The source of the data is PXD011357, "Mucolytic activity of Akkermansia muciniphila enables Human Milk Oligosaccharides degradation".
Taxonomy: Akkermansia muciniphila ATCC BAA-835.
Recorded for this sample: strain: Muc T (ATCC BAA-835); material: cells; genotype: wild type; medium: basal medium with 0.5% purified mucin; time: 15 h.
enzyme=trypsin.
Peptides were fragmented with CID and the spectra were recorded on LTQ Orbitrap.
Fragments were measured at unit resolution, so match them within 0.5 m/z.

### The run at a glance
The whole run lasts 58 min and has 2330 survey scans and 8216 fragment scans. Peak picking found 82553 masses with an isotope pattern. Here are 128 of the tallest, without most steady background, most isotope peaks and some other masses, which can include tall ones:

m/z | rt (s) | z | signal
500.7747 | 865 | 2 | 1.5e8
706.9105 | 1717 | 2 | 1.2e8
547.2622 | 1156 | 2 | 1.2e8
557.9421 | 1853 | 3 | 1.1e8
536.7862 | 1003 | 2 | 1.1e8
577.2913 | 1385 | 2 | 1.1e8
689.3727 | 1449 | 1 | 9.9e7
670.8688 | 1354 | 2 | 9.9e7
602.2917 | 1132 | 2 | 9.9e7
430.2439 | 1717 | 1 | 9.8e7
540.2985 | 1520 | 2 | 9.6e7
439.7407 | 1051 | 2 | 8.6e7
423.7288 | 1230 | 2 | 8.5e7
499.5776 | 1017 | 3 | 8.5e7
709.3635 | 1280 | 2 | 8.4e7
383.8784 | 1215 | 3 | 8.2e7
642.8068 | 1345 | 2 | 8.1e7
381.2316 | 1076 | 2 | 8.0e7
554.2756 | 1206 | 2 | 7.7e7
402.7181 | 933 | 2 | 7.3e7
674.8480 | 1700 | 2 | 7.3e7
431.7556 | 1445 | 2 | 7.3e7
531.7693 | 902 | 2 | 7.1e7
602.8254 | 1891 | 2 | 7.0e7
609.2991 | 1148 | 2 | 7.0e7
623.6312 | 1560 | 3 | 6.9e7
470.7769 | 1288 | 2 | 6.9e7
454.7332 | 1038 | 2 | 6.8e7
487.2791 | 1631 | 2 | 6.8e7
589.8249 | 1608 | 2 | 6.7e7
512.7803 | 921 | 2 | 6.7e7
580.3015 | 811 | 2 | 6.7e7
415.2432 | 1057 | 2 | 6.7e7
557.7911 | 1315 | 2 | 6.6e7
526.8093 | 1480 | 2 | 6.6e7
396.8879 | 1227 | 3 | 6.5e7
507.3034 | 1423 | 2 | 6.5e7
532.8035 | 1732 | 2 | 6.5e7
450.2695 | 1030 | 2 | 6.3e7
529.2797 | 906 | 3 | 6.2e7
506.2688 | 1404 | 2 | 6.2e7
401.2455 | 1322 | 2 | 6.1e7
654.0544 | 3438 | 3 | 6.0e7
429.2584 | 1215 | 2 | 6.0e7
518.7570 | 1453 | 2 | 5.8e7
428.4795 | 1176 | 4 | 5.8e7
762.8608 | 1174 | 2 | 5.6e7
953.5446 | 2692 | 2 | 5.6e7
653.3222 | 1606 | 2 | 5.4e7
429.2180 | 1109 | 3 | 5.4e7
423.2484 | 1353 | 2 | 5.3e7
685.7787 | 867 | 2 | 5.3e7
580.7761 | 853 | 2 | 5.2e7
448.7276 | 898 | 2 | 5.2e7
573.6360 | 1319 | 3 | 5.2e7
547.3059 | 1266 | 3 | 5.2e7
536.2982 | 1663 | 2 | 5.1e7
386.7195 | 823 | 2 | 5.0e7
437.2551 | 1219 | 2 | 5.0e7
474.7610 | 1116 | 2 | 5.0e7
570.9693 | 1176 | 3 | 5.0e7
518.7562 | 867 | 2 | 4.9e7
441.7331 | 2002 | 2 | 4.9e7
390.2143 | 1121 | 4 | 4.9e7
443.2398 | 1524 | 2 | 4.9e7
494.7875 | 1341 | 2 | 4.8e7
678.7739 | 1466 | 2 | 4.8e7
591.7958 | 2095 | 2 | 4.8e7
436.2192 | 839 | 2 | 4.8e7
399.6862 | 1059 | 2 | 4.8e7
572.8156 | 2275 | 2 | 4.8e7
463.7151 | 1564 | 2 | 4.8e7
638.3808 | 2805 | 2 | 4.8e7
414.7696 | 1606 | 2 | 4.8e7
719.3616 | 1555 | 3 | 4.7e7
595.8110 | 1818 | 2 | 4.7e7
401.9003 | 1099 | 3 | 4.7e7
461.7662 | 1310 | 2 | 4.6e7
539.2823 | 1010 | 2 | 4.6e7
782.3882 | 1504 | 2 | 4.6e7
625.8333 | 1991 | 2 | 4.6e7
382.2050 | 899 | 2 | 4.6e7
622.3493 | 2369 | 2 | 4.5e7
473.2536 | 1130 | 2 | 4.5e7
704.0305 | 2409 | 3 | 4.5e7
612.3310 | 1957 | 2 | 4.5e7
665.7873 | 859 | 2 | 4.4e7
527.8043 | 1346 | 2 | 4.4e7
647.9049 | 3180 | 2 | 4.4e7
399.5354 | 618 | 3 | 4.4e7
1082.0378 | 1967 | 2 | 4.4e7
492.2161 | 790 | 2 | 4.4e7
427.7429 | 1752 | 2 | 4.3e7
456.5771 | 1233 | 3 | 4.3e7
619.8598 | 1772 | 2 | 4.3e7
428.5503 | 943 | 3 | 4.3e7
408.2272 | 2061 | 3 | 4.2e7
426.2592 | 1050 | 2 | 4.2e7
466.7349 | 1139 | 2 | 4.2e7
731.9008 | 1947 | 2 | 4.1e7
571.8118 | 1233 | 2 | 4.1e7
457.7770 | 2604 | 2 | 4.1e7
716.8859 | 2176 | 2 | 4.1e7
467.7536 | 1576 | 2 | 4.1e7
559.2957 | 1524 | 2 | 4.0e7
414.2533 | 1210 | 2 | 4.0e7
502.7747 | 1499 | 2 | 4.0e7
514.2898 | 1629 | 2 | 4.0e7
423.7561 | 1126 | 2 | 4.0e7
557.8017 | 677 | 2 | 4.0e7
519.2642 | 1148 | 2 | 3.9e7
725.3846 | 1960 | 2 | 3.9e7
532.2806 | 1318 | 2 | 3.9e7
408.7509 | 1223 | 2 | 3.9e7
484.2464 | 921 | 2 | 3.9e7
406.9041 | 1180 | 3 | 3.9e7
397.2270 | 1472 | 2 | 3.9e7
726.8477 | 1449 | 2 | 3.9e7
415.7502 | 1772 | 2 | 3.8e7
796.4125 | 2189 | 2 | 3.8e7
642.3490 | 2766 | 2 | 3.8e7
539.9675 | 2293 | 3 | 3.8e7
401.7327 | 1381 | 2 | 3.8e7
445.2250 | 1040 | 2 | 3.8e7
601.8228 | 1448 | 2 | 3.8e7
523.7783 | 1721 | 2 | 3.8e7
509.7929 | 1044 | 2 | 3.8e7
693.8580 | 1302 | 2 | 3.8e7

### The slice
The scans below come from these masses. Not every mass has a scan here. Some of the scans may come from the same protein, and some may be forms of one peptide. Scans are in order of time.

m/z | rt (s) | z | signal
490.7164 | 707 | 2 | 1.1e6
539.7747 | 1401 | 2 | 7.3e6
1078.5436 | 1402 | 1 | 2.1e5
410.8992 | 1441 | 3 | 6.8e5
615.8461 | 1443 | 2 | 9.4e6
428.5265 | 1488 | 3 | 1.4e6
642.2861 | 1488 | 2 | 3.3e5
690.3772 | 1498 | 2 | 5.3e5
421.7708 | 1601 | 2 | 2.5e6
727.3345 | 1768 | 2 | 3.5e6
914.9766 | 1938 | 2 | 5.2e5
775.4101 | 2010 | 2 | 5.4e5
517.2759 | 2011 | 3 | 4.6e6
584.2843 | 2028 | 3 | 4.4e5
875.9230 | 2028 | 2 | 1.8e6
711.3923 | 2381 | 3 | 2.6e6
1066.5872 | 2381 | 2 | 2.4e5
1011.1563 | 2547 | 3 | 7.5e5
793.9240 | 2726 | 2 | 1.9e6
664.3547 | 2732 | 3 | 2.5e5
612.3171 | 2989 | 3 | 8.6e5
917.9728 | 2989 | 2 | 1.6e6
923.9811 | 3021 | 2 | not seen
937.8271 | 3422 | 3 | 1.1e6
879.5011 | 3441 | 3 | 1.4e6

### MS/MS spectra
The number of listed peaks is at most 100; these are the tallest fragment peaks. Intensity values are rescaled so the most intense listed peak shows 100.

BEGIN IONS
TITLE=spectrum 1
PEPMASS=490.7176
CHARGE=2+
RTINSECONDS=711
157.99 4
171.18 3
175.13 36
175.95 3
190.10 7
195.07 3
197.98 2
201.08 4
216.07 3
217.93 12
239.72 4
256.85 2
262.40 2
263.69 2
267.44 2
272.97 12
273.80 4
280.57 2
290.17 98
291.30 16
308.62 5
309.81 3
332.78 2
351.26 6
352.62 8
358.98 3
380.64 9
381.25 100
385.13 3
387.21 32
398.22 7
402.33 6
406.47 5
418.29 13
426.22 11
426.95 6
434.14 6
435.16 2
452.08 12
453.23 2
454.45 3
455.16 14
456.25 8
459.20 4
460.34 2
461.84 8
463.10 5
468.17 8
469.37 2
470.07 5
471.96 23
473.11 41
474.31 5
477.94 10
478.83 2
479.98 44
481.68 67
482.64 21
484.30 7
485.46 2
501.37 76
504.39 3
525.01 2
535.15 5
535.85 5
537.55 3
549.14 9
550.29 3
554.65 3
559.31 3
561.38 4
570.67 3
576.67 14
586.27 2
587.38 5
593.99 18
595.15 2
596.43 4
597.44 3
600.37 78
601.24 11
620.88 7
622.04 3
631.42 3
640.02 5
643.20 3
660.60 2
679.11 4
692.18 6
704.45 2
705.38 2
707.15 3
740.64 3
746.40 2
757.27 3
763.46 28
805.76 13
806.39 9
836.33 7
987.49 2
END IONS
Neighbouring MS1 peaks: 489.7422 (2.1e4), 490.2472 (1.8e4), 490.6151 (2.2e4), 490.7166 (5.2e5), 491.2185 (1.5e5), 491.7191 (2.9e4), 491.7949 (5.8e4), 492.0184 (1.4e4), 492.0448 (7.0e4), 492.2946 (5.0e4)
Rank 1: C[+57.0215]GYVNPDR
Estimated confidence: 99%
From: 3-isopropylmalate dehydratase large subunit (leuC, B2UPW8)
Fragment assignments: 175.13 y1 | 290.17 y2 | 387.21 y3 | 501.37 y4 | 600.37 y5 | 763.46 y6 | 217.93 b2 | 381.25 b3 | 479.98 b4 | 806.39 b7 | 746.40 y6-NH3 | 190.10 a2 | 481.68 precursor-H2O²⁺ | 601.24 y5 13C

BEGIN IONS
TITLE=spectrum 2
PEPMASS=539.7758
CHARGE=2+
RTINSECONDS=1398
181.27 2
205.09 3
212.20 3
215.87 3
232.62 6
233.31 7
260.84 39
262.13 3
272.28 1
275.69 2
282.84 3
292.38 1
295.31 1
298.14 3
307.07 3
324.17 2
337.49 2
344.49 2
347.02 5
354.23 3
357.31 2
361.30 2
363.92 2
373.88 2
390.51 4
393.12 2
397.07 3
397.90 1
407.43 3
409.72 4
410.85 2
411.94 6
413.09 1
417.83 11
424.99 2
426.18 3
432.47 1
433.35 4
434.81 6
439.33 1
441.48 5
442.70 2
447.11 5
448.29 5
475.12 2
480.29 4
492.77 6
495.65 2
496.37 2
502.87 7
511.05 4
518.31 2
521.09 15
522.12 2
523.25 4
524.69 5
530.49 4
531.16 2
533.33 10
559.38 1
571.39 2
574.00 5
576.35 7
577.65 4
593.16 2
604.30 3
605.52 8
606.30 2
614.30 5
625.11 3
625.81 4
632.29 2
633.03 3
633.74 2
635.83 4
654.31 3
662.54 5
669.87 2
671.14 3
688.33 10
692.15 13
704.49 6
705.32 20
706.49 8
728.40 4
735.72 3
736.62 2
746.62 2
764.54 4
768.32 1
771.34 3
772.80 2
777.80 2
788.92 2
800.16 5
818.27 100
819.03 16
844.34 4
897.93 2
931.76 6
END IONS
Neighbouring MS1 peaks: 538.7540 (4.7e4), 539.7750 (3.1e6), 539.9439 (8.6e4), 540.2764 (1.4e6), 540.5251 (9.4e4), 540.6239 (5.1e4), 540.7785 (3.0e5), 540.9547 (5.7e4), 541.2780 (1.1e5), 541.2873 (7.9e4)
Rank 1: FLIEEGQDK
Estimated confidence: 99%
From: GreA/GreB family elongation factor (Amuc_0531, B2UNZ9)
Fragment assignments: 262.13 y2 | 447.11 y4 | 705.32 y6 | 818.27 y7 | 260.84 b2 | 632.29 b5 | 688.33 y6-NH3 | 614.30 b5-H2O | 706.49 y6 13C

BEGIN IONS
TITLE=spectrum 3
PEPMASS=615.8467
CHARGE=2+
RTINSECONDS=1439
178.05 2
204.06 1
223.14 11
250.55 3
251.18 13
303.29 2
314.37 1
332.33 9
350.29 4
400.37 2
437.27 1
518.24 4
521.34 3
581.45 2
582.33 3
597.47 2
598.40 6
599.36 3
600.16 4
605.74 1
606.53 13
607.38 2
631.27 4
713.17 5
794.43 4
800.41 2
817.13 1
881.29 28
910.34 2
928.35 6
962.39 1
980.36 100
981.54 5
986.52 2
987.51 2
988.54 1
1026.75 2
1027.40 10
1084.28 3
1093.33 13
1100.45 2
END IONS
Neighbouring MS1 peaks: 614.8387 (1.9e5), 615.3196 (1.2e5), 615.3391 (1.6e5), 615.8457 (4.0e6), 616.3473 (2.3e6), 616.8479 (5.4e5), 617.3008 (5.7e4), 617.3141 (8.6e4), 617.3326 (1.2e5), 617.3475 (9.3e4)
Rank 1: HIVSYLSQVGK
Estimated confidence: 99%
From: GreA/GreB family elongation factor (Amuc_0531, B2UNZ9)
Fragment assignments: 204.06 y2 | 303.29 y3 | 518.24 y5 | 631.27 y6 | 794.43 y7 | 881.29 y8 | 980.36 y9 | 1093.33 y10 | 251.18 b2 | 350.29 b3 | 600.16 b5 | 713.17 b6 | 800.41 b7 | 928.35 b8 | 1027.40 b9 | 1084.28 b10 | 250.55 y5-H2O²⁺ | 332.33 b3-H2O | 582.33 b5-H2O | 910.34 b8-H2O | 223.14 a2 | 606.53 precursor-H2O²⁺ | 981.54 y9 13C

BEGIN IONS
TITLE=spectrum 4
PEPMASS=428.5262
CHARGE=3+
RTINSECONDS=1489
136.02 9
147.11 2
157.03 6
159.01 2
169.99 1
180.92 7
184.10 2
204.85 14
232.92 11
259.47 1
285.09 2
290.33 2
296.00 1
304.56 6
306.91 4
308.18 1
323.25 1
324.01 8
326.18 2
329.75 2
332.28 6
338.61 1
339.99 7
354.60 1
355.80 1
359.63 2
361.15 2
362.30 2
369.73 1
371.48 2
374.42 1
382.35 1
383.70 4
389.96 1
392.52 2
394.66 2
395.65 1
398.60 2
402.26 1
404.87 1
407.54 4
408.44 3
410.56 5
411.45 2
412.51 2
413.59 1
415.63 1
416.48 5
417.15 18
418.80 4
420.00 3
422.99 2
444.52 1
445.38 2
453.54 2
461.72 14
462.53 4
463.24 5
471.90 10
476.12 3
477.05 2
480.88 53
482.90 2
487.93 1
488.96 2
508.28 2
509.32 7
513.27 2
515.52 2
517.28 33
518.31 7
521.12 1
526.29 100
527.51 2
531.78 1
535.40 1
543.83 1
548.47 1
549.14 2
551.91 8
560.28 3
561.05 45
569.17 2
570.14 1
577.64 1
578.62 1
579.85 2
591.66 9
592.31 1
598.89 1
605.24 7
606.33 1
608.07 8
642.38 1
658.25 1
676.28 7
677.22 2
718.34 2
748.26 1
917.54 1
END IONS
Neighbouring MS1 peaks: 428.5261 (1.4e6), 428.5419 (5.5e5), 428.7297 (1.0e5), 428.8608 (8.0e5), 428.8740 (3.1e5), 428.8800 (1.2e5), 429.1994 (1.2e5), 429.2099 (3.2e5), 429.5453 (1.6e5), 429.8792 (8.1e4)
Rank 1: YC[+57.0215]FHASWGAGK
Estimated confidence: 99%
From: GreA/GreB family elongation factor (Amuc_0531, B2UNZ9)
Fragment assignments: 332.28 y4 | 605.24 y6 | 676.28 y7 | 480.88 y9²⁺ | 561.05 y10²⁺ | 324.01 b2 | 608.07 b4 | 339.99 b5²⁺ | 383.70 b6²⁺ | 569.17 b10²⁺ | 471.90 y9-H2O²⁺ | 136.02 Imm-Y | 606.33 y6 13C | 677.22 y7 13C

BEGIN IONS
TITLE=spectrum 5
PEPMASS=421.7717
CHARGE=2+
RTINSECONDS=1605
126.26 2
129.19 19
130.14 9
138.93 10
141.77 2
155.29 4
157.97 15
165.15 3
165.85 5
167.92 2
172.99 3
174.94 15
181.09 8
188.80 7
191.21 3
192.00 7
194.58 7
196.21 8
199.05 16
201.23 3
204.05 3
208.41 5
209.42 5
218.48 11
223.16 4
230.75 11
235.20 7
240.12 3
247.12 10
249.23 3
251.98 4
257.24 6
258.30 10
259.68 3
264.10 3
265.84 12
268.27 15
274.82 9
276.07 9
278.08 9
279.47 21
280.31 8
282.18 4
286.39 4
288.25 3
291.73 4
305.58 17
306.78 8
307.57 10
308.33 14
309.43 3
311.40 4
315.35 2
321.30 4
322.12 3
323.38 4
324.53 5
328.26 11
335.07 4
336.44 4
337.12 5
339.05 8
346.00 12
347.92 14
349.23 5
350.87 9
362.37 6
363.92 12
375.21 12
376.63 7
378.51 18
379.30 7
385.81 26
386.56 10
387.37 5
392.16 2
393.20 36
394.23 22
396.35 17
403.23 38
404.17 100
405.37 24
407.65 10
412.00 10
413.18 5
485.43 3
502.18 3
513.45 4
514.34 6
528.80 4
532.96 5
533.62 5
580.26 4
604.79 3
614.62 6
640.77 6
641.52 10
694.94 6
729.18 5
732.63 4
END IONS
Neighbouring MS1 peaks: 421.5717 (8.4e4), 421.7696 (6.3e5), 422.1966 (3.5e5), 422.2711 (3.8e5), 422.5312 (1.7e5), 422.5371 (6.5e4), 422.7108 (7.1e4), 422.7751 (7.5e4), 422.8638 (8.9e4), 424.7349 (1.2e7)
Rank 1: not identified

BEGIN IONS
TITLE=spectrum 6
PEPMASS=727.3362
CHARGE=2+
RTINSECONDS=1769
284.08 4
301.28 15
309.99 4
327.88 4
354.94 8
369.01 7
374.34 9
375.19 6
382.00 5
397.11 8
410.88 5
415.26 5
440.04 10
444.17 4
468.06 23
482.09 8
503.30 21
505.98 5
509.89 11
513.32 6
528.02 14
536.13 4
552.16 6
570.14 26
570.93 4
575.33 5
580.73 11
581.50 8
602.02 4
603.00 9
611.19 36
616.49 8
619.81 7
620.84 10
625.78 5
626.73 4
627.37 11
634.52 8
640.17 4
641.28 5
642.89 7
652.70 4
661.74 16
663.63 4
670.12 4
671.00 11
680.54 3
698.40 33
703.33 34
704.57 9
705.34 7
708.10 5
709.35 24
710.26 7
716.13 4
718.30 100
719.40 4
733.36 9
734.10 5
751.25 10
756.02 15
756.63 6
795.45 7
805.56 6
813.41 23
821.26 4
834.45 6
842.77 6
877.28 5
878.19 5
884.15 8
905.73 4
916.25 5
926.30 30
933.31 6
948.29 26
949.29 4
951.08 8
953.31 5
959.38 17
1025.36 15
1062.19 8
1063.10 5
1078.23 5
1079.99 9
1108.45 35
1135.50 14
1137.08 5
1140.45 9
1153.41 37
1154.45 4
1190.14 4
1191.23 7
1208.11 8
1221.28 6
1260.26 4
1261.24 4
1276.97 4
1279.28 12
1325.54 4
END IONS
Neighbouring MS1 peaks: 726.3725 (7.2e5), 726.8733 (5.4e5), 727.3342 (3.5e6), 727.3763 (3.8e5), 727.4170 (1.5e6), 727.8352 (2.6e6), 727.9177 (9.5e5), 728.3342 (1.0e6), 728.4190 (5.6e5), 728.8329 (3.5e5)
Rank 1: MTLC[+57.0215]NMSIEGAAR
Estimated confidence: 99%
From: 3-isopropylmalate dehydratase large subunit (leuC, B2UPW8)
Fragment assignments: 374.34 y4 | 503.30 y5 | 703.33 y7 | 834.45 y8 | 948.29 y9 | 1108.45 y10 | 611.19 y11²⁺ | 661.74 y12²⁺ | 751.25 b6 | 1279.28 b12 | 733.36 b6-H2O | 821.26 b7-NH3 | 933.31 b8-H2O | 718.30 precursor-H2O²⁺ | 949.29 y9 13C

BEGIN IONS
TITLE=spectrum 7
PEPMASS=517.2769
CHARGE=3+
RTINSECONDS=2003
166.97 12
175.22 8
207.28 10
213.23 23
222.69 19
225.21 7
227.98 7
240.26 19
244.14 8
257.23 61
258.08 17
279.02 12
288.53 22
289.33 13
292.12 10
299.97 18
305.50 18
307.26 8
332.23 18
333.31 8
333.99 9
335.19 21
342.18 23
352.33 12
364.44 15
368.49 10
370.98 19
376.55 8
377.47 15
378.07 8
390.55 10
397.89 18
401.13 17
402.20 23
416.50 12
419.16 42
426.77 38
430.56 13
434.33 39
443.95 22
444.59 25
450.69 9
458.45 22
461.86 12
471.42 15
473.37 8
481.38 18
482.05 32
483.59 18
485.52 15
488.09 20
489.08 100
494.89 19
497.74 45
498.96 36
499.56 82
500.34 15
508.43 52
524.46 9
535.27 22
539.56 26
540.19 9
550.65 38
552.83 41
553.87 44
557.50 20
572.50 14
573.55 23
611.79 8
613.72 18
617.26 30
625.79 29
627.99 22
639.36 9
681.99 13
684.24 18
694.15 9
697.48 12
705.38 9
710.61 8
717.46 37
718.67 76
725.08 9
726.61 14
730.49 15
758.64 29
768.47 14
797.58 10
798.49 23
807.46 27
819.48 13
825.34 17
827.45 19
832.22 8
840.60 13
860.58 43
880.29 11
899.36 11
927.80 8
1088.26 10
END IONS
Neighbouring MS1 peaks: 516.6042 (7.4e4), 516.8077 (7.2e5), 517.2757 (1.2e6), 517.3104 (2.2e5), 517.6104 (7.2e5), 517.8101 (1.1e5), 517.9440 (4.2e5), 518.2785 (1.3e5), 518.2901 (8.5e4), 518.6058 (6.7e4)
Rank 1: IWDAHTVGILPDGR
Estimated confidence: 95%
From: 3-isopropylmalate dehydratase large subunit (leuC, B2UPW8)
Fragment assignments: 175.22 y1 | 364.44 y7²⁺ | 625.79 y12²⁺ | 718.67 y13²⁺ | 880.29 b8 | 497.74 b9²⁺ | 553.87 b10²⁺

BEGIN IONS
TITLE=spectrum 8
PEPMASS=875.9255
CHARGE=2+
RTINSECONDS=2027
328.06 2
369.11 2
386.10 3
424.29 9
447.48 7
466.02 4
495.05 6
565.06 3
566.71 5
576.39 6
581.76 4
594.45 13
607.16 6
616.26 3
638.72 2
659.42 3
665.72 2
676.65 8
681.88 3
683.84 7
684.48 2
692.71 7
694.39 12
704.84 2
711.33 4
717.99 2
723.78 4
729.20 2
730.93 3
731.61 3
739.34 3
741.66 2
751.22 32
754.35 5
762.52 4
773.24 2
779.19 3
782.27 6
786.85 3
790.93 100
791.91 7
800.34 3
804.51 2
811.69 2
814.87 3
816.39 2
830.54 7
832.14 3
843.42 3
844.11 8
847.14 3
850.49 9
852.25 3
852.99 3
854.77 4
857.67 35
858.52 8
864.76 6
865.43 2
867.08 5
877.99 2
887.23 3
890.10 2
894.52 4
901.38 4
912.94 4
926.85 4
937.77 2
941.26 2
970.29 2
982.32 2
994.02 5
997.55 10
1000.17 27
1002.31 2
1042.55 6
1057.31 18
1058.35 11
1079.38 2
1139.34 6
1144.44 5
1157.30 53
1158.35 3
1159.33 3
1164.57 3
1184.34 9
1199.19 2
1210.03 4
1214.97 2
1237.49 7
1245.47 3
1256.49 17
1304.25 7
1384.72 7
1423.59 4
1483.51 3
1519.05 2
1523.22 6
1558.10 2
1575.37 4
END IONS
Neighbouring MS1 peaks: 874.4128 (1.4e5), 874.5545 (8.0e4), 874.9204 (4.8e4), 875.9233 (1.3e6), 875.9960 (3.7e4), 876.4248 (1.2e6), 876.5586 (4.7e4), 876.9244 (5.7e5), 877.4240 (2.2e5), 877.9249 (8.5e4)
Rank 1: GLPVQVC[+57.0215]FVGSC[+57.0215]TNGR
Estimated confidence: 99%
From: 3-isopropylmalate dehydratase large subunit (leuC, B2UPW8)
Fragment assignments: 607.16 y5 | 694.39 y6 | 751.22 y7 | 850.49 y8 | 997.55 y9 | 1157.30 y10 | 1256.49 y11 | 1384.72 y12 | 790.93 y14²⁺ | 594.45 b6 | 754.35 b7 | 901.38 b8 | 1057.31 b10 | 576.39 b6-H2O | 1058.35 b10 13C | 1158.35 y10 13C

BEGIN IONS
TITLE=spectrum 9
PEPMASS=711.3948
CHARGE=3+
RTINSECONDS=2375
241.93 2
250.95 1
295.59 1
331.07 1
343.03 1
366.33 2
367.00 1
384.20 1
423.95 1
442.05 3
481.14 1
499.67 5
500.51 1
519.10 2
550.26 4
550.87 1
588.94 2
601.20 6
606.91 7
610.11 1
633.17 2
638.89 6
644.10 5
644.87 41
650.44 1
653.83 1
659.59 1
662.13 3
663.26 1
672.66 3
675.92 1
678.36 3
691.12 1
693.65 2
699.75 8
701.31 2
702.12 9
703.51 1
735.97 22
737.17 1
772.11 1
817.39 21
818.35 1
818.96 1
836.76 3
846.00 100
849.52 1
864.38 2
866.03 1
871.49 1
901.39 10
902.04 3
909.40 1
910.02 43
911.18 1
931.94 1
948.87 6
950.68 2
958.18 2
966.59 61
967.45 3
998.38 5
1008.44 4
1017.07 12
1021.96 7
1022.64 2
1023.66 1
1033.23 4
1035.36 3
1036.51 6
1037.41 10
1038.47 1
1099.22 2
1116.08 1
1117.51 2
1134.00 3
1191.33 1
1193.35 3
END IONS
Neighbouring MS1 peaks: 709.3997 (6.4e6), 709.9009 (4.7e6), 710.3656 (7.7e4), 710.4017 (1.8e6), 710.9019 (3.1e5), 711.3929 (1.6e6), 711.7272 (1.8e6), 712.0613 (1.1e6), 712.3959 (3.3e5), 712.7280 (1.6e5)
Rank 1: VTLQGYGNSLTPEKLEAALK
Estimated confidence: 99%
From: GreA/GreB family elongation factor (Amuc_0531, B2UNZ9)
Fragment assignments: 998.38 y9 | 499.67 y9²⁺ | 550.26 y10²⁺ | 817.39 y15²⁺ | 846.00 y16²⁺ | 910.02 y17²⁺ | 966.59 y18²⁺ | 644.87 y18³⁺ | 1017.07 y19²⁺ | 678.36 y19³⁺ | 442.05 b4 | 662.13 b6 | 1033.23 b10 | 836.76 y16-H2O²⁺ | 702.12 b7-NH3 | 735.97 y14²⁺ or b14-H2O²⁺ | 901.39 y8 or b17²⁺ | 663.26 b6 13C

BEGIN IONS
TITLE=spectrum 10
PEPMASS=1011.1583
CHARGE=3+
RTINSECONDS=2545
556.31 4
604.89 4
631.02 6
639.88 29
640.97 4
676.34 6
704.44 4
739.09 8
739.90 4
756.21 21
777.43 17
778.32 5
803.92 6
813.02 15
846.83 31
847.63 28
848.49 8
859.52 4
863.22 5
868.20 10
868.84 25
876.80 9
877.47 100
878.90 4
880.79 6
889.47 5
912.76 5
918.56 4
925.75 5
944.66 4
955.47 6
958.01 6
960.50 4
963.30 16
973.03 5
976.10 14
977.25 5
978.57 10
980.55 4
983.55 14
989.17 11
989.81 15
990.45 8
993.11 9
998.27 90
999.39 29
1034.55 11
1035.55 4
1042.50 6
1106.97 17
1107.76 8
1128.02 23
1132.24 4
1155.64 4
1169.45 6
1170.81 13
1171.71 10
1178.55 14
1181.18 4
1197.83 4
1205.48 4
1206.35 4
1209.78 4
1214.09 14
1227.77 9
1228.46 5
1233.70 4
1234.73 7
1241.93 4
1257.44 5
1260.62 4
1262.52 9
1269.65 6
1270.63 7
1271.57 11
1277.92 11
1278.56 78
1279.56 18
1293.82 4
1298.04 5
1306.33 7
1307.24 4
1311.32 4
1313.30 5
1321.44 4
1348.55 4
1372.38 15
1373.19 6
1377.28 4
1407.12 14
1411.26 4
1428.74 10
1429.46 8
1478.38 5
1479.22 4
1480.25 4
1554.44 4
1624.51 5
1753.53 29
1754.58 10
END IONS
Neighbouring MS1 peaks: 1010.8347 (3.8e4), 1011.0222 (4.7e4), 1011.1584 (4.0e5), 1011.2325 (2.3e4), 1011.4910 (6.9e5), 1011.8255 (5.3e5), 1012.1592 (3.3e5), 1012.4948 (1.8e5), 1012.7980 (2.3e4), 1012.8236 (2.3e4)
Rank 1: TFATVDHIIPTDNQAEPFADATADAMIR
Estimated confidence: 99%
From: 3-isopropylmalate dehydratase large subunit (leuC, B2UPW8)
Fragment assignments: 676.34 y6 | 963.30 y9 | 1034.55 y10 | 1278.56 y12 | 639.88 y12²⁺ | 998.27 b9 | 813.02 b15²⁺ | 1753.53 b16 | 877.47 b16²⁺ | 1128.02 b21²⁺ | 1214.09 b23²⁺ | 1271.57 b24²⁺ | 1372.38 b26²⁺ | 1429.46 b27²⁺ | 990.45 b18-H2O²⁺ | 1262.52 b24-H2O²⁺ | 777.43 b14²⁺ or y7 | 1178.55 b22²⁺ or b11-H2O | 1035.55 y10 13C | 1279.56 y12 13C | 1754.58 b16 13C

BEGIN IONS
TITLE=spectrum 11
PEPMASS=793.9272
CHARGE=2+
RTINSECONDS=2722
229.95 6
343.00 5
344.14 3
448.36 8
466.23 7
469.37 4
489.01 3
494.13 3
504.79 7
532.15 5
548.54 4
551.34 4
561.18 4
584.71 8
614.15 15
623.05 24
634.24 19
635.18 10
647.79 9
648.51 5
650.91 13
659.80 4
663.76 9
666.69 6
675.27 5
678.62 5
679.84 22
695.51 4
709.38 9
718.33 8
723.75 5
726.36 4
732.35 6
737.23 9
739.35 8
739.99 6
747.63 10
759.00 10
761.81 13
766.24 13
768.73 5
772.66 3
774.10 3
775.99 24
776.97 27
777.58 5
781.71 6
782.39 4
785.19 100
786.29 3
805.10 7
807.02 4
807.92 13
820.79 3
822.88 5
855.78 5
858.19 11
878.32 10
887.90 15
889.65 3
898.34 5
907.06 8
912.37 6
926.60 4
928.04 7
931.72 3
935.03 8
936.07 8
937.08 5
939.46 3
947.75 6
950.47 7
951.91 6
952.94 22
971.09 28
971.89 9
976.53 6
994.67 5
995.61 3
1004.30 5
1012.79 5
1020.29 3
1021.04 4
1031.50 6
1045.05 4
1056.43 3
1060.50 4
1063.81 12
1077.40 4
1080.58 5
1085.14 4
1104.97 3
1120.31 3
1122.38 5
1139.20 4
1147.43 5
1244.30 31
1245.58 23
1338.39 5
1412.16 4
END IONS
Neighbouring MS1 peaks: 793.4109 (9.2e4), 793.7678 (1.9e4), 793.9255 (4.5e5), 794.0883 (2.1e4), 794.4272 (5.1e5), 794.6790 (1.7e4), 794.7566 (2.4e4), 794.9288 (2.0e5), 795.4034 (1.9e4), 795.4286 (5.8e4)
Rank 1: QTLPAESLIWIC[+57.0215]R
Estimated confidence: 55%
From: GreA/GreB family elongation factor (Amuc_0531, B2UNZ9), if the peptide is right
Fragment assignments: 448.36 y3 | 634.24 y4 | 1147.43 y9 | 1244.30 y10 | 679.84 y11²⁺ | 229.95 b2 | 343.00 b3 | 494.13 b5-NH3 | 709.38 b7-H2O | 623.05 y10²⁺ or b6-NH3 | 785.19 precursor-H2O²⁺ | 635.18 y4 13C

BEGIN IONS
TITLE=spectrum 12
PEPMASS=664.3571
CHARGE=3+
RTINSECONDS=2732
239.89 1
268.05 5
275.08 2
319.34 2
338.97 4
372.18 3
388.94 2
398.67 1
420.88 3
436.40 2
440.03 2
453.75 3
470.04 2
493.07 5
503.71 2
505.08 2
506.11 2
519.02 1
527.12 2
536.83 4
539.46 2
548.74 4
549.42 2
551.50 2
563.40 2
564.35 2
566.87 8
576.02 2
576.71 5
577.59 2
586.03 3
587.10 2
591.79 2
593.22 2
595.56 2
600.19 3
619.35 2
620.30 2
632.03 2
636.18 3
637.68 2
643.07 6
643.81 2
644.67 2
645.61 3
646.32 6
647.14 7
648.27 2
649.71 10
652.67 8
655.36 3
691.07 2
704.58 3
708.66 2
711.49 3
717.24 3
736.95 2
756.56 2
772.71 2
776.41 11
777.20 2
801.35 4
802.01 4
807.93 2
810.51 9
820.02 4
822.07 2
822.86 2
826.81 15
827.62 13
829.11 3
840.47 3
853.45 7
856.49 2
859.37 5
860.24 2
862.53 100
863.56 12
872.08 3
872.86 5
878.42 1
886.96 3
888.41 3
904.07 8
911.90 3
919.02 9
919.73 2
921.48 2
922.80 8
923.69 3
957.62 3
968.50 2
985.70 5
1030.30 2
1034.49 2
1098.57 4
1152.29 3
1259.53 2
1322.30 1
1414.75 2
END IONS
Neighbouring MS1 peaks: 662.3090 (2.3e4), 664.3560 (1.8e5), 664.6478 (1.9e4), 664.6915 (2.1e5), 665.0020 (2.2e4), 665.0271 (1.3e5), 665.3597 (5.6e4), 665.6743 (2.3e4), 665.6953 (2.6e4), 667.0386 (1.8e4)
Rank 1: RVYATLPAIFGEDWPQK
Estimated confidence: 90%
From: GreA/GreB family elongation factor (Amuc_0531, B2UNZ9)
Fragment assignments: 372.18 y3 | 704.58 b6 | 985.70 b9 | 566.87 b10²⁺ | 810.51 b14²⁺ | 655.36 y5-H2O

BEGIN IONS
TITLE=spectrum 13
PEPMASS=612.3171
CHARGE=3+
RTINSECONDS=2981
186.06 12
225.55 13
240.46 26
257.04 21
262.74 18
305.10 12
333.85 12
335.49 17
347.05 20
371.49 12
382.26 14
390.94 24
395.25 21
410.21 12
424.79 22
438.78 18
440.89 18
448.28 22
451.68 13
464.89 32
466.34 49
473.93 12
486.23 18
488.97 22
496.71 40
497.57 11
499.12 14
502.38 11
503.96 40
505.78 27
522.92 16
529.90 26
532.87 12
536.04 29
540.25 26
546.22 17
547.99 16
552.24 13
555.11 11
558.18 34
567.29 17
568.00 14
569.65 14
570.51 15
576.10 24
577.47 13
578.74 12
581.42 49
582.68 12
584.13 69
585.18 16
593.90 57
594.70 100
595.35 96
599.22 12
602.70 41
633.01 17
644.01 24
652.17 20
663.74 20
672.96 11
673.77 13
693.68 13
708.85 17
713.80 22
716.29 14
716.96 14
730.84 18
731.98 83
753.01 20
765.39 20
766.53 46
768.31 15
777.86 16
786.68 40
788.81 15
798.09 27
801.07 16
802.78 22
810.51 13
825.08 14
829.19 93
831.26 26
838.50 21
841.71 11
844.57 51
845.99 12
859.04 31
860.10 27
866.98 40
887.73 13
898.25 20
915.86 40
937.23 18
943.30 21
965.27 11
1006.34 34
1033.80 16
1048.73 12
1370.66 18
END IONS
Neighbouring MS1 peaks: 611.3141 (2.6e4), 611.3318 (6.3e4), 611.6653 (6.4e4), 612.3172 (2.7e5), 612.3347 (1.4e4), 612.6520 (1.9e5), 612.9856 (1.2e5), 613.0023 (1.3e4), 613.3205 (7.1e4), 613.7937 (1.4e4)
Rank 1: VYATLPAIFGEDWPQK
Estimated confidence: 99%
From: GreA/GreB family elongation factor (Amuc_0531, B2UNZ9)
Fragment assignments: 558.18 y4 | 859.04 y7 | 1006.34 y8 | 503.96 y8²⁺ | 595.35 y10²⁺ | 786.68 y14²⁺ | 716.29 b7 | 829.19 b8 | 581.42 b11²⁺ | 731.98 b13²⁺ | 844.57 b15²⁺ | 257.04 y2-H2O

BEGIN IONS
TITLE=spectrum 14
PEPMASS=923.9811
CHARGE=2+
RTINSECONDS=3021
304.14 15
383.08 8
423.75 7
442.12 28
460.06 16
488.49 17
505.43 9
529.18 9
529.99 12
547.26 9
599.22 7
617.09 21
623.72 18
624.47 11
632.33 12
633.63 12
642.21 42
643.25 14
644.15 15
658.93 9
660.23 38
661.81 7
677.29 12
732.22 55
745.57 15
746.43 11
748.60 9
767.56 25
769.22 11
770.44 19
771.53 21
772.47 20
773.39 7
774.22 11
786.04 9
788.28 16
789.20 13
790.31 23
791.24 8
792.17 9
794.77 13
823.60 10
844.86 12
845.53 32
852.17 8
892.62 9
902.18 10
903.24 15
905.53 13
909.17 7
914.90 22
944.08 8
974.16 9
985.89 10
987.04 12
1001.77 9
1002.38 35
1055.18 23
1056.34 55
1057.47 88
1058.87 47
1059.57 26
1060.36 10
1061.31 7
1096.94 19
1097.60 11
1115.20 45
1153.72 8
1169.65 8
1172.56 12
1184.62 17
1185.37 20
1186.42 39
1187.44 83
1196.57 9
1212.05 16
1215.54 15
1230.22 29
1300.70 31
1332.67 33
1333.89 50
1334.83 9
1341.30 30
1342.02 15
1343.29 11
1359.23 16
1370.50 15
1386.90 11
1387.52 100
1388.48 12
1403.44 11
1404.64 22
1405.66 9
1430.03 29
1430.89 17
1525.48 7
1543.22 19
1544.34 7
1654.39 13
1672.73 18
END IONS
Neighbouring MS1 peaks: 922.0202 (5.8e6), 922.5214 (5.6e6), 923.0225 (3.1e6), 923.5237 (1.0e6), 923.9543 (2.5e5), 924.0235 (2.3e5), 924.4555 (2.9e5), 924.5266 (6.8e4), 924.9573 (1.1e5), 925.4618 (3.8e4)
Rank 1: no confident match

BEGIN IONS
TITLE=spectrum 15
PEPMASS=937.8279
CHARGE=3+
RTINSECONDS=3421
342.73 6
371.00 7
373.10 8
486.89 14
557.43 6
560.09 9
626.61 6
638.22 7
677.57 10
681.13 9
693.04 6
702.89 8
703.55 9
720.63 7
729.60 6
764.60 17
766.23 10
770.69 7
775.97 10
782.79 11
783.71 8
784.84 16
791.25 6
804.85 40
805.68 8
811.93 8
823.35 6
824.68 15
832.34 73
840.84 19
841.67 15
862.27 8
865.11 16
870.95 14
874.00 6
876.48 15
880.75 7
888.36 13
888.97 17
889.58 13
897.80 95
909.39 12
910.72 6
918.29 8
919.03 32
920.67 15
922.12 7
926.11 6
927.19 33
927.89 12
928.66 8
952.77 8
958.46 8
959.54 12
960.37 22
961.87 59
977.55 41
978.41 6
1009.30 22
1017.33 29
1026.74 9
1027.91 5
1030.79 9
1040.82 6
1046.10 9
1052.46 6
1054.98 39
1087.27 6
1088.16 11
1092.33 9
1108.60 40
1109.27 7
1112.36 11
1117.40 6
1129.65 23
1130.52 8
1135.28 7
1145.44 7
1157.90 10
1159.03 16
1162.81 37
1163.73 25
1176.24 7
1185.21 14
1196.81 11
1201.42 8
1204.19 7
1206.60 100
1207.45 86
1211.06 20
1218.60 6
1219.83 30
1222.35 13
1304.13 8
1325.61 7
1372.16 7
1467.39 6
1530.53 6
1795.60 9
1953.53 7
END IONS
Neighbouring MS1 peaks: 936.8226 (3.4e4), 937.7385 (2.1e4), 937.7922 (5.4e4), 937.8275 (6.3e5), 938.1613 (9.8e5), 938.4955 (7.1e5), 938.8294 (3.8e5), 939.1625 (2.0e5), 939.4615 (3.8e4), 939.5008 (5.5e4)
Rank 1: VTLQPLNGGEPVVYTILGAWDTNPEK
Estimated confidence: 90%
From: GreA/GreB family elongation factor (Amuc_0531, B2UNZ9)
Fragment assignments: 373.10 y3 | 486.89 y4 | 960.37 y8 | 1017.33 y9 | 766.23 b7 | 823.35 b8 | 1009.30 b10 | 784.84 b15²⁺ | 897.80 b17²⁺ | 961.87 b19²⁺ | 1054.98 b20²⁺ | 1162.81 b22²⁺ | 1219.83 b23²⁺ | 862.27 b9-H2O | 775.97 b15-H2O²⁺ | 832.34 b16-H2O²⁺ | 1046.10 b20-H2O²⁺ | 1211.06 b23-H2O²⁺ | 888.97 b17-H2O²⁺ or y7 | 1112.36 b21²⁺ or y10-H2O

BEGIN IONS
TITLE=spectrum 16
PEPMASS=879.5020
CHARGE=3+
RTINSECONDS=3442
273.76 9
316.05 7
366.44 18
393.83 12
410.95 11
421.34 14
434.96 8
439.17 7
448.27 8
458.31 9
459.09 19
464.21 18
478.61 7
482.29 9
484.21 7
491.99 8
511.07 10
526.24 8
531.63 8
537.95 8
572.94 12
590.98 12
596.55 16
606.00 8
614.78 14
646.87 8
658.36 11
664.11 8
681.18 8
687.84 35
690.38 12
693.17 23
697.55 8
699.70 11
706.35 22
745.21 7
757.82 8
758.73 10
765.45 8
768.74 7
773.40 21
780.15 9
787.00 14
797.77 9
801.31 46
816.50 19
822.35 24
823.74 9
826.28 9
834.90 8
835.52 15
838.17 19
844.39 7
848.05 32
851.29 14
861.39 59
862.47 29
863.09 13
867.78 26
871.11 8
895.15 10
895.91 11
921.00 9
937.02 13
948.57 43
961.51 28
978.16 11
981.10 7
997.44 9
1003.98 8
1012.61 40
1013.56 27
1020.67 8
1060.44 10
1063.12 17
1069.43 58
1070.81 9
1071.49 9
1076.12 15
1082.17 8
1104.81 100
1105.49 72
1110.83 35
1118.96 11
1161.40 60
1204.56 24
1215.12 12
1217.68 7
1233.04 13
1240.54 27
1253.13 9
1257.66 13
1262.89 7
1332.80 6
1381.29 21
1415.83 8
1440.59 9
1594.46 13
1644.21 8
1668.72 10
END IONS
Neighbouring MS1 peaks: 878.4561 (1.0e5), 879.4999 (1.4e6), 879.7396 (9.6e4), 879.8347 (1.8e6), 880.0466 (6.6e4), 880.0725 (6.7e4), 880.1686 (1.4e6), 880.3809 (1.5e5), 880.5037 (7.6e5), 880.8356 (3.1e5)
Rank 1: NGGSLALQQVLELAVLRDDLIASLK
Estimated confidence: 90%
From: GreA/GreB family elongation factor (Amuc_0531, B2UNZ9)
Fragment assignments: 834.90 y15²⁺ | 948.57 y17²⁺ | 1012.61 y18²⁺ | 1069.43 y19²⁺ | 1104.81 y20²⁺ | 1161.40 y21²⁺ | 316.05 b4 | 606.00 b12²⁺ | 997.44 b19²⁺ | 482.29 b6-H2O

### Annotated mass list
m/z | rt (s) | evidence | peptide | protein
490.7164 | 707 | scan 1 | C[+57.0215]GYVNPDR | leuC
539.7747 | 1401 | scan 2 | FLIEEGQDK | GreA/GreB family elongation factor (B2UNZ9)
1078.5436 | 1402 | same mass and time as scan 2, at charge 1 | FLIEEGQDK | GreA/GreB family elongation factor (B2UNZ9)
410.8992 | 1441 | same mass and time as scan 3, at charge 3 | HIVSYLSQVGK | GreA/GreB family elongation factor (B2UNZ9)
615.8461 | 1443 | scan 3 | HIVSYLSQVGK | GreA/GreB family elongation factor (B2UNZ9)
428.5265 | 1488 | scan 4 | YC[+57.0215]FHASWGAGK | GreA/GreB family elongation factor (B2UNZ9)
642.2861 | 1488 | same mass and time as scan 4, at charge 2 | YC[+57.0215]FHASWGAGK | GreA/GreB family elongation factor (B2UNZ9)
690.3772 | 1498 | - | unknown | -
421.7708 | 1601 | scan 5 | unknown | -
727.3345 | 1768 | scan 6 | MTLC[+57.0215]NMSIEGAAR | leuC
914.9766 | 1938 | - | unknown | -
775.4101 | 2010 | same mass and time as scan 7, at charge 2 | IWDAHTVGILPDGR | leuC
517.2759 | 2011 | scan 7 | IWDAHTVGILPDGR | leuC
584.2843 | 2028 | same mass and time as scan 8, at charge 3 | GLPVQVC[+57.0215]FVGSC[+57.0215]TNGR | leuC
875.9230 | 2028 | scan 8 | GLPVQVC[+57.0215]FVGSC[+57.0215]TNGR | leuC
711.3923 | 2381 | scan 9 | VTLQGYGNSLTPEKLEAALK | GreA/GreB family elongation factor (B2UNZ9)
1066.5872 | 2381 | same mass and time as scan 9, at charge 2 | VTLQGYGNSLTPEKLEAALK | GreA/GreB family elongation factor (B2UNZ9)
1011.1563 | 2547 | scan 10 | TFATVDHIIPTDNQAEPFADATADAMIR | leuC
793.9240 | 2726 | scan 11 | QTLPAESLIWIC[+57.0215]R (uncertain) | GreA/GreB family elongation factor (B2UNZ9), if the peptide is right
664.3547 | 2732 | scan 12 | RVYATLPAIFGEDWPQK | GreA/GreB family elongation factor (B2UNZ9)
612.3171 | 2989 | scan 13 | VYATLPAIFGEDWPQK | GreA/GreB family elongation factor (B2UNZ9)
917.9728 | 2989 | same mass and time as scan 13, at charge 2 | VYATLPAIFGEDWPQK | GreA/GreB family elongation factor (B2UNZ9)
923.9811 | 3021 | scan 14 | unknown | -
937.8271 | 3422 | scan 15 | VTLQPLNGGEPVVYTILGAWDTNPEK | GreA/GreB family elongation factor (B2UNZ9)
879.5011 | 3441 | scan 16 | NGGSLALQQVLELAVLRDDLIASLK | GreA/GreB family elongation factor (B2UNZ9)

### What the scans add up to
- Scans 1, 6, 7, 8 and 10: 5 peptides of 3-isopropylmalate dehydratase large subunit (leuC, B2UPW8). These scans cover residues 9-22, 57-84, 217-237 and 336-351 of its 470 residues.
- Scans 2, 3, 4, 9, 12, 13, 15 and 16: 8 peptides of GreA/GreB family elongation factor (Amuc_0531, B2UNZ9). These scans cover residues 30-40, 105-124, 218-242, 281-297, 316-324 and 546-582 of its 615 residues. Scan 11 may belong here too.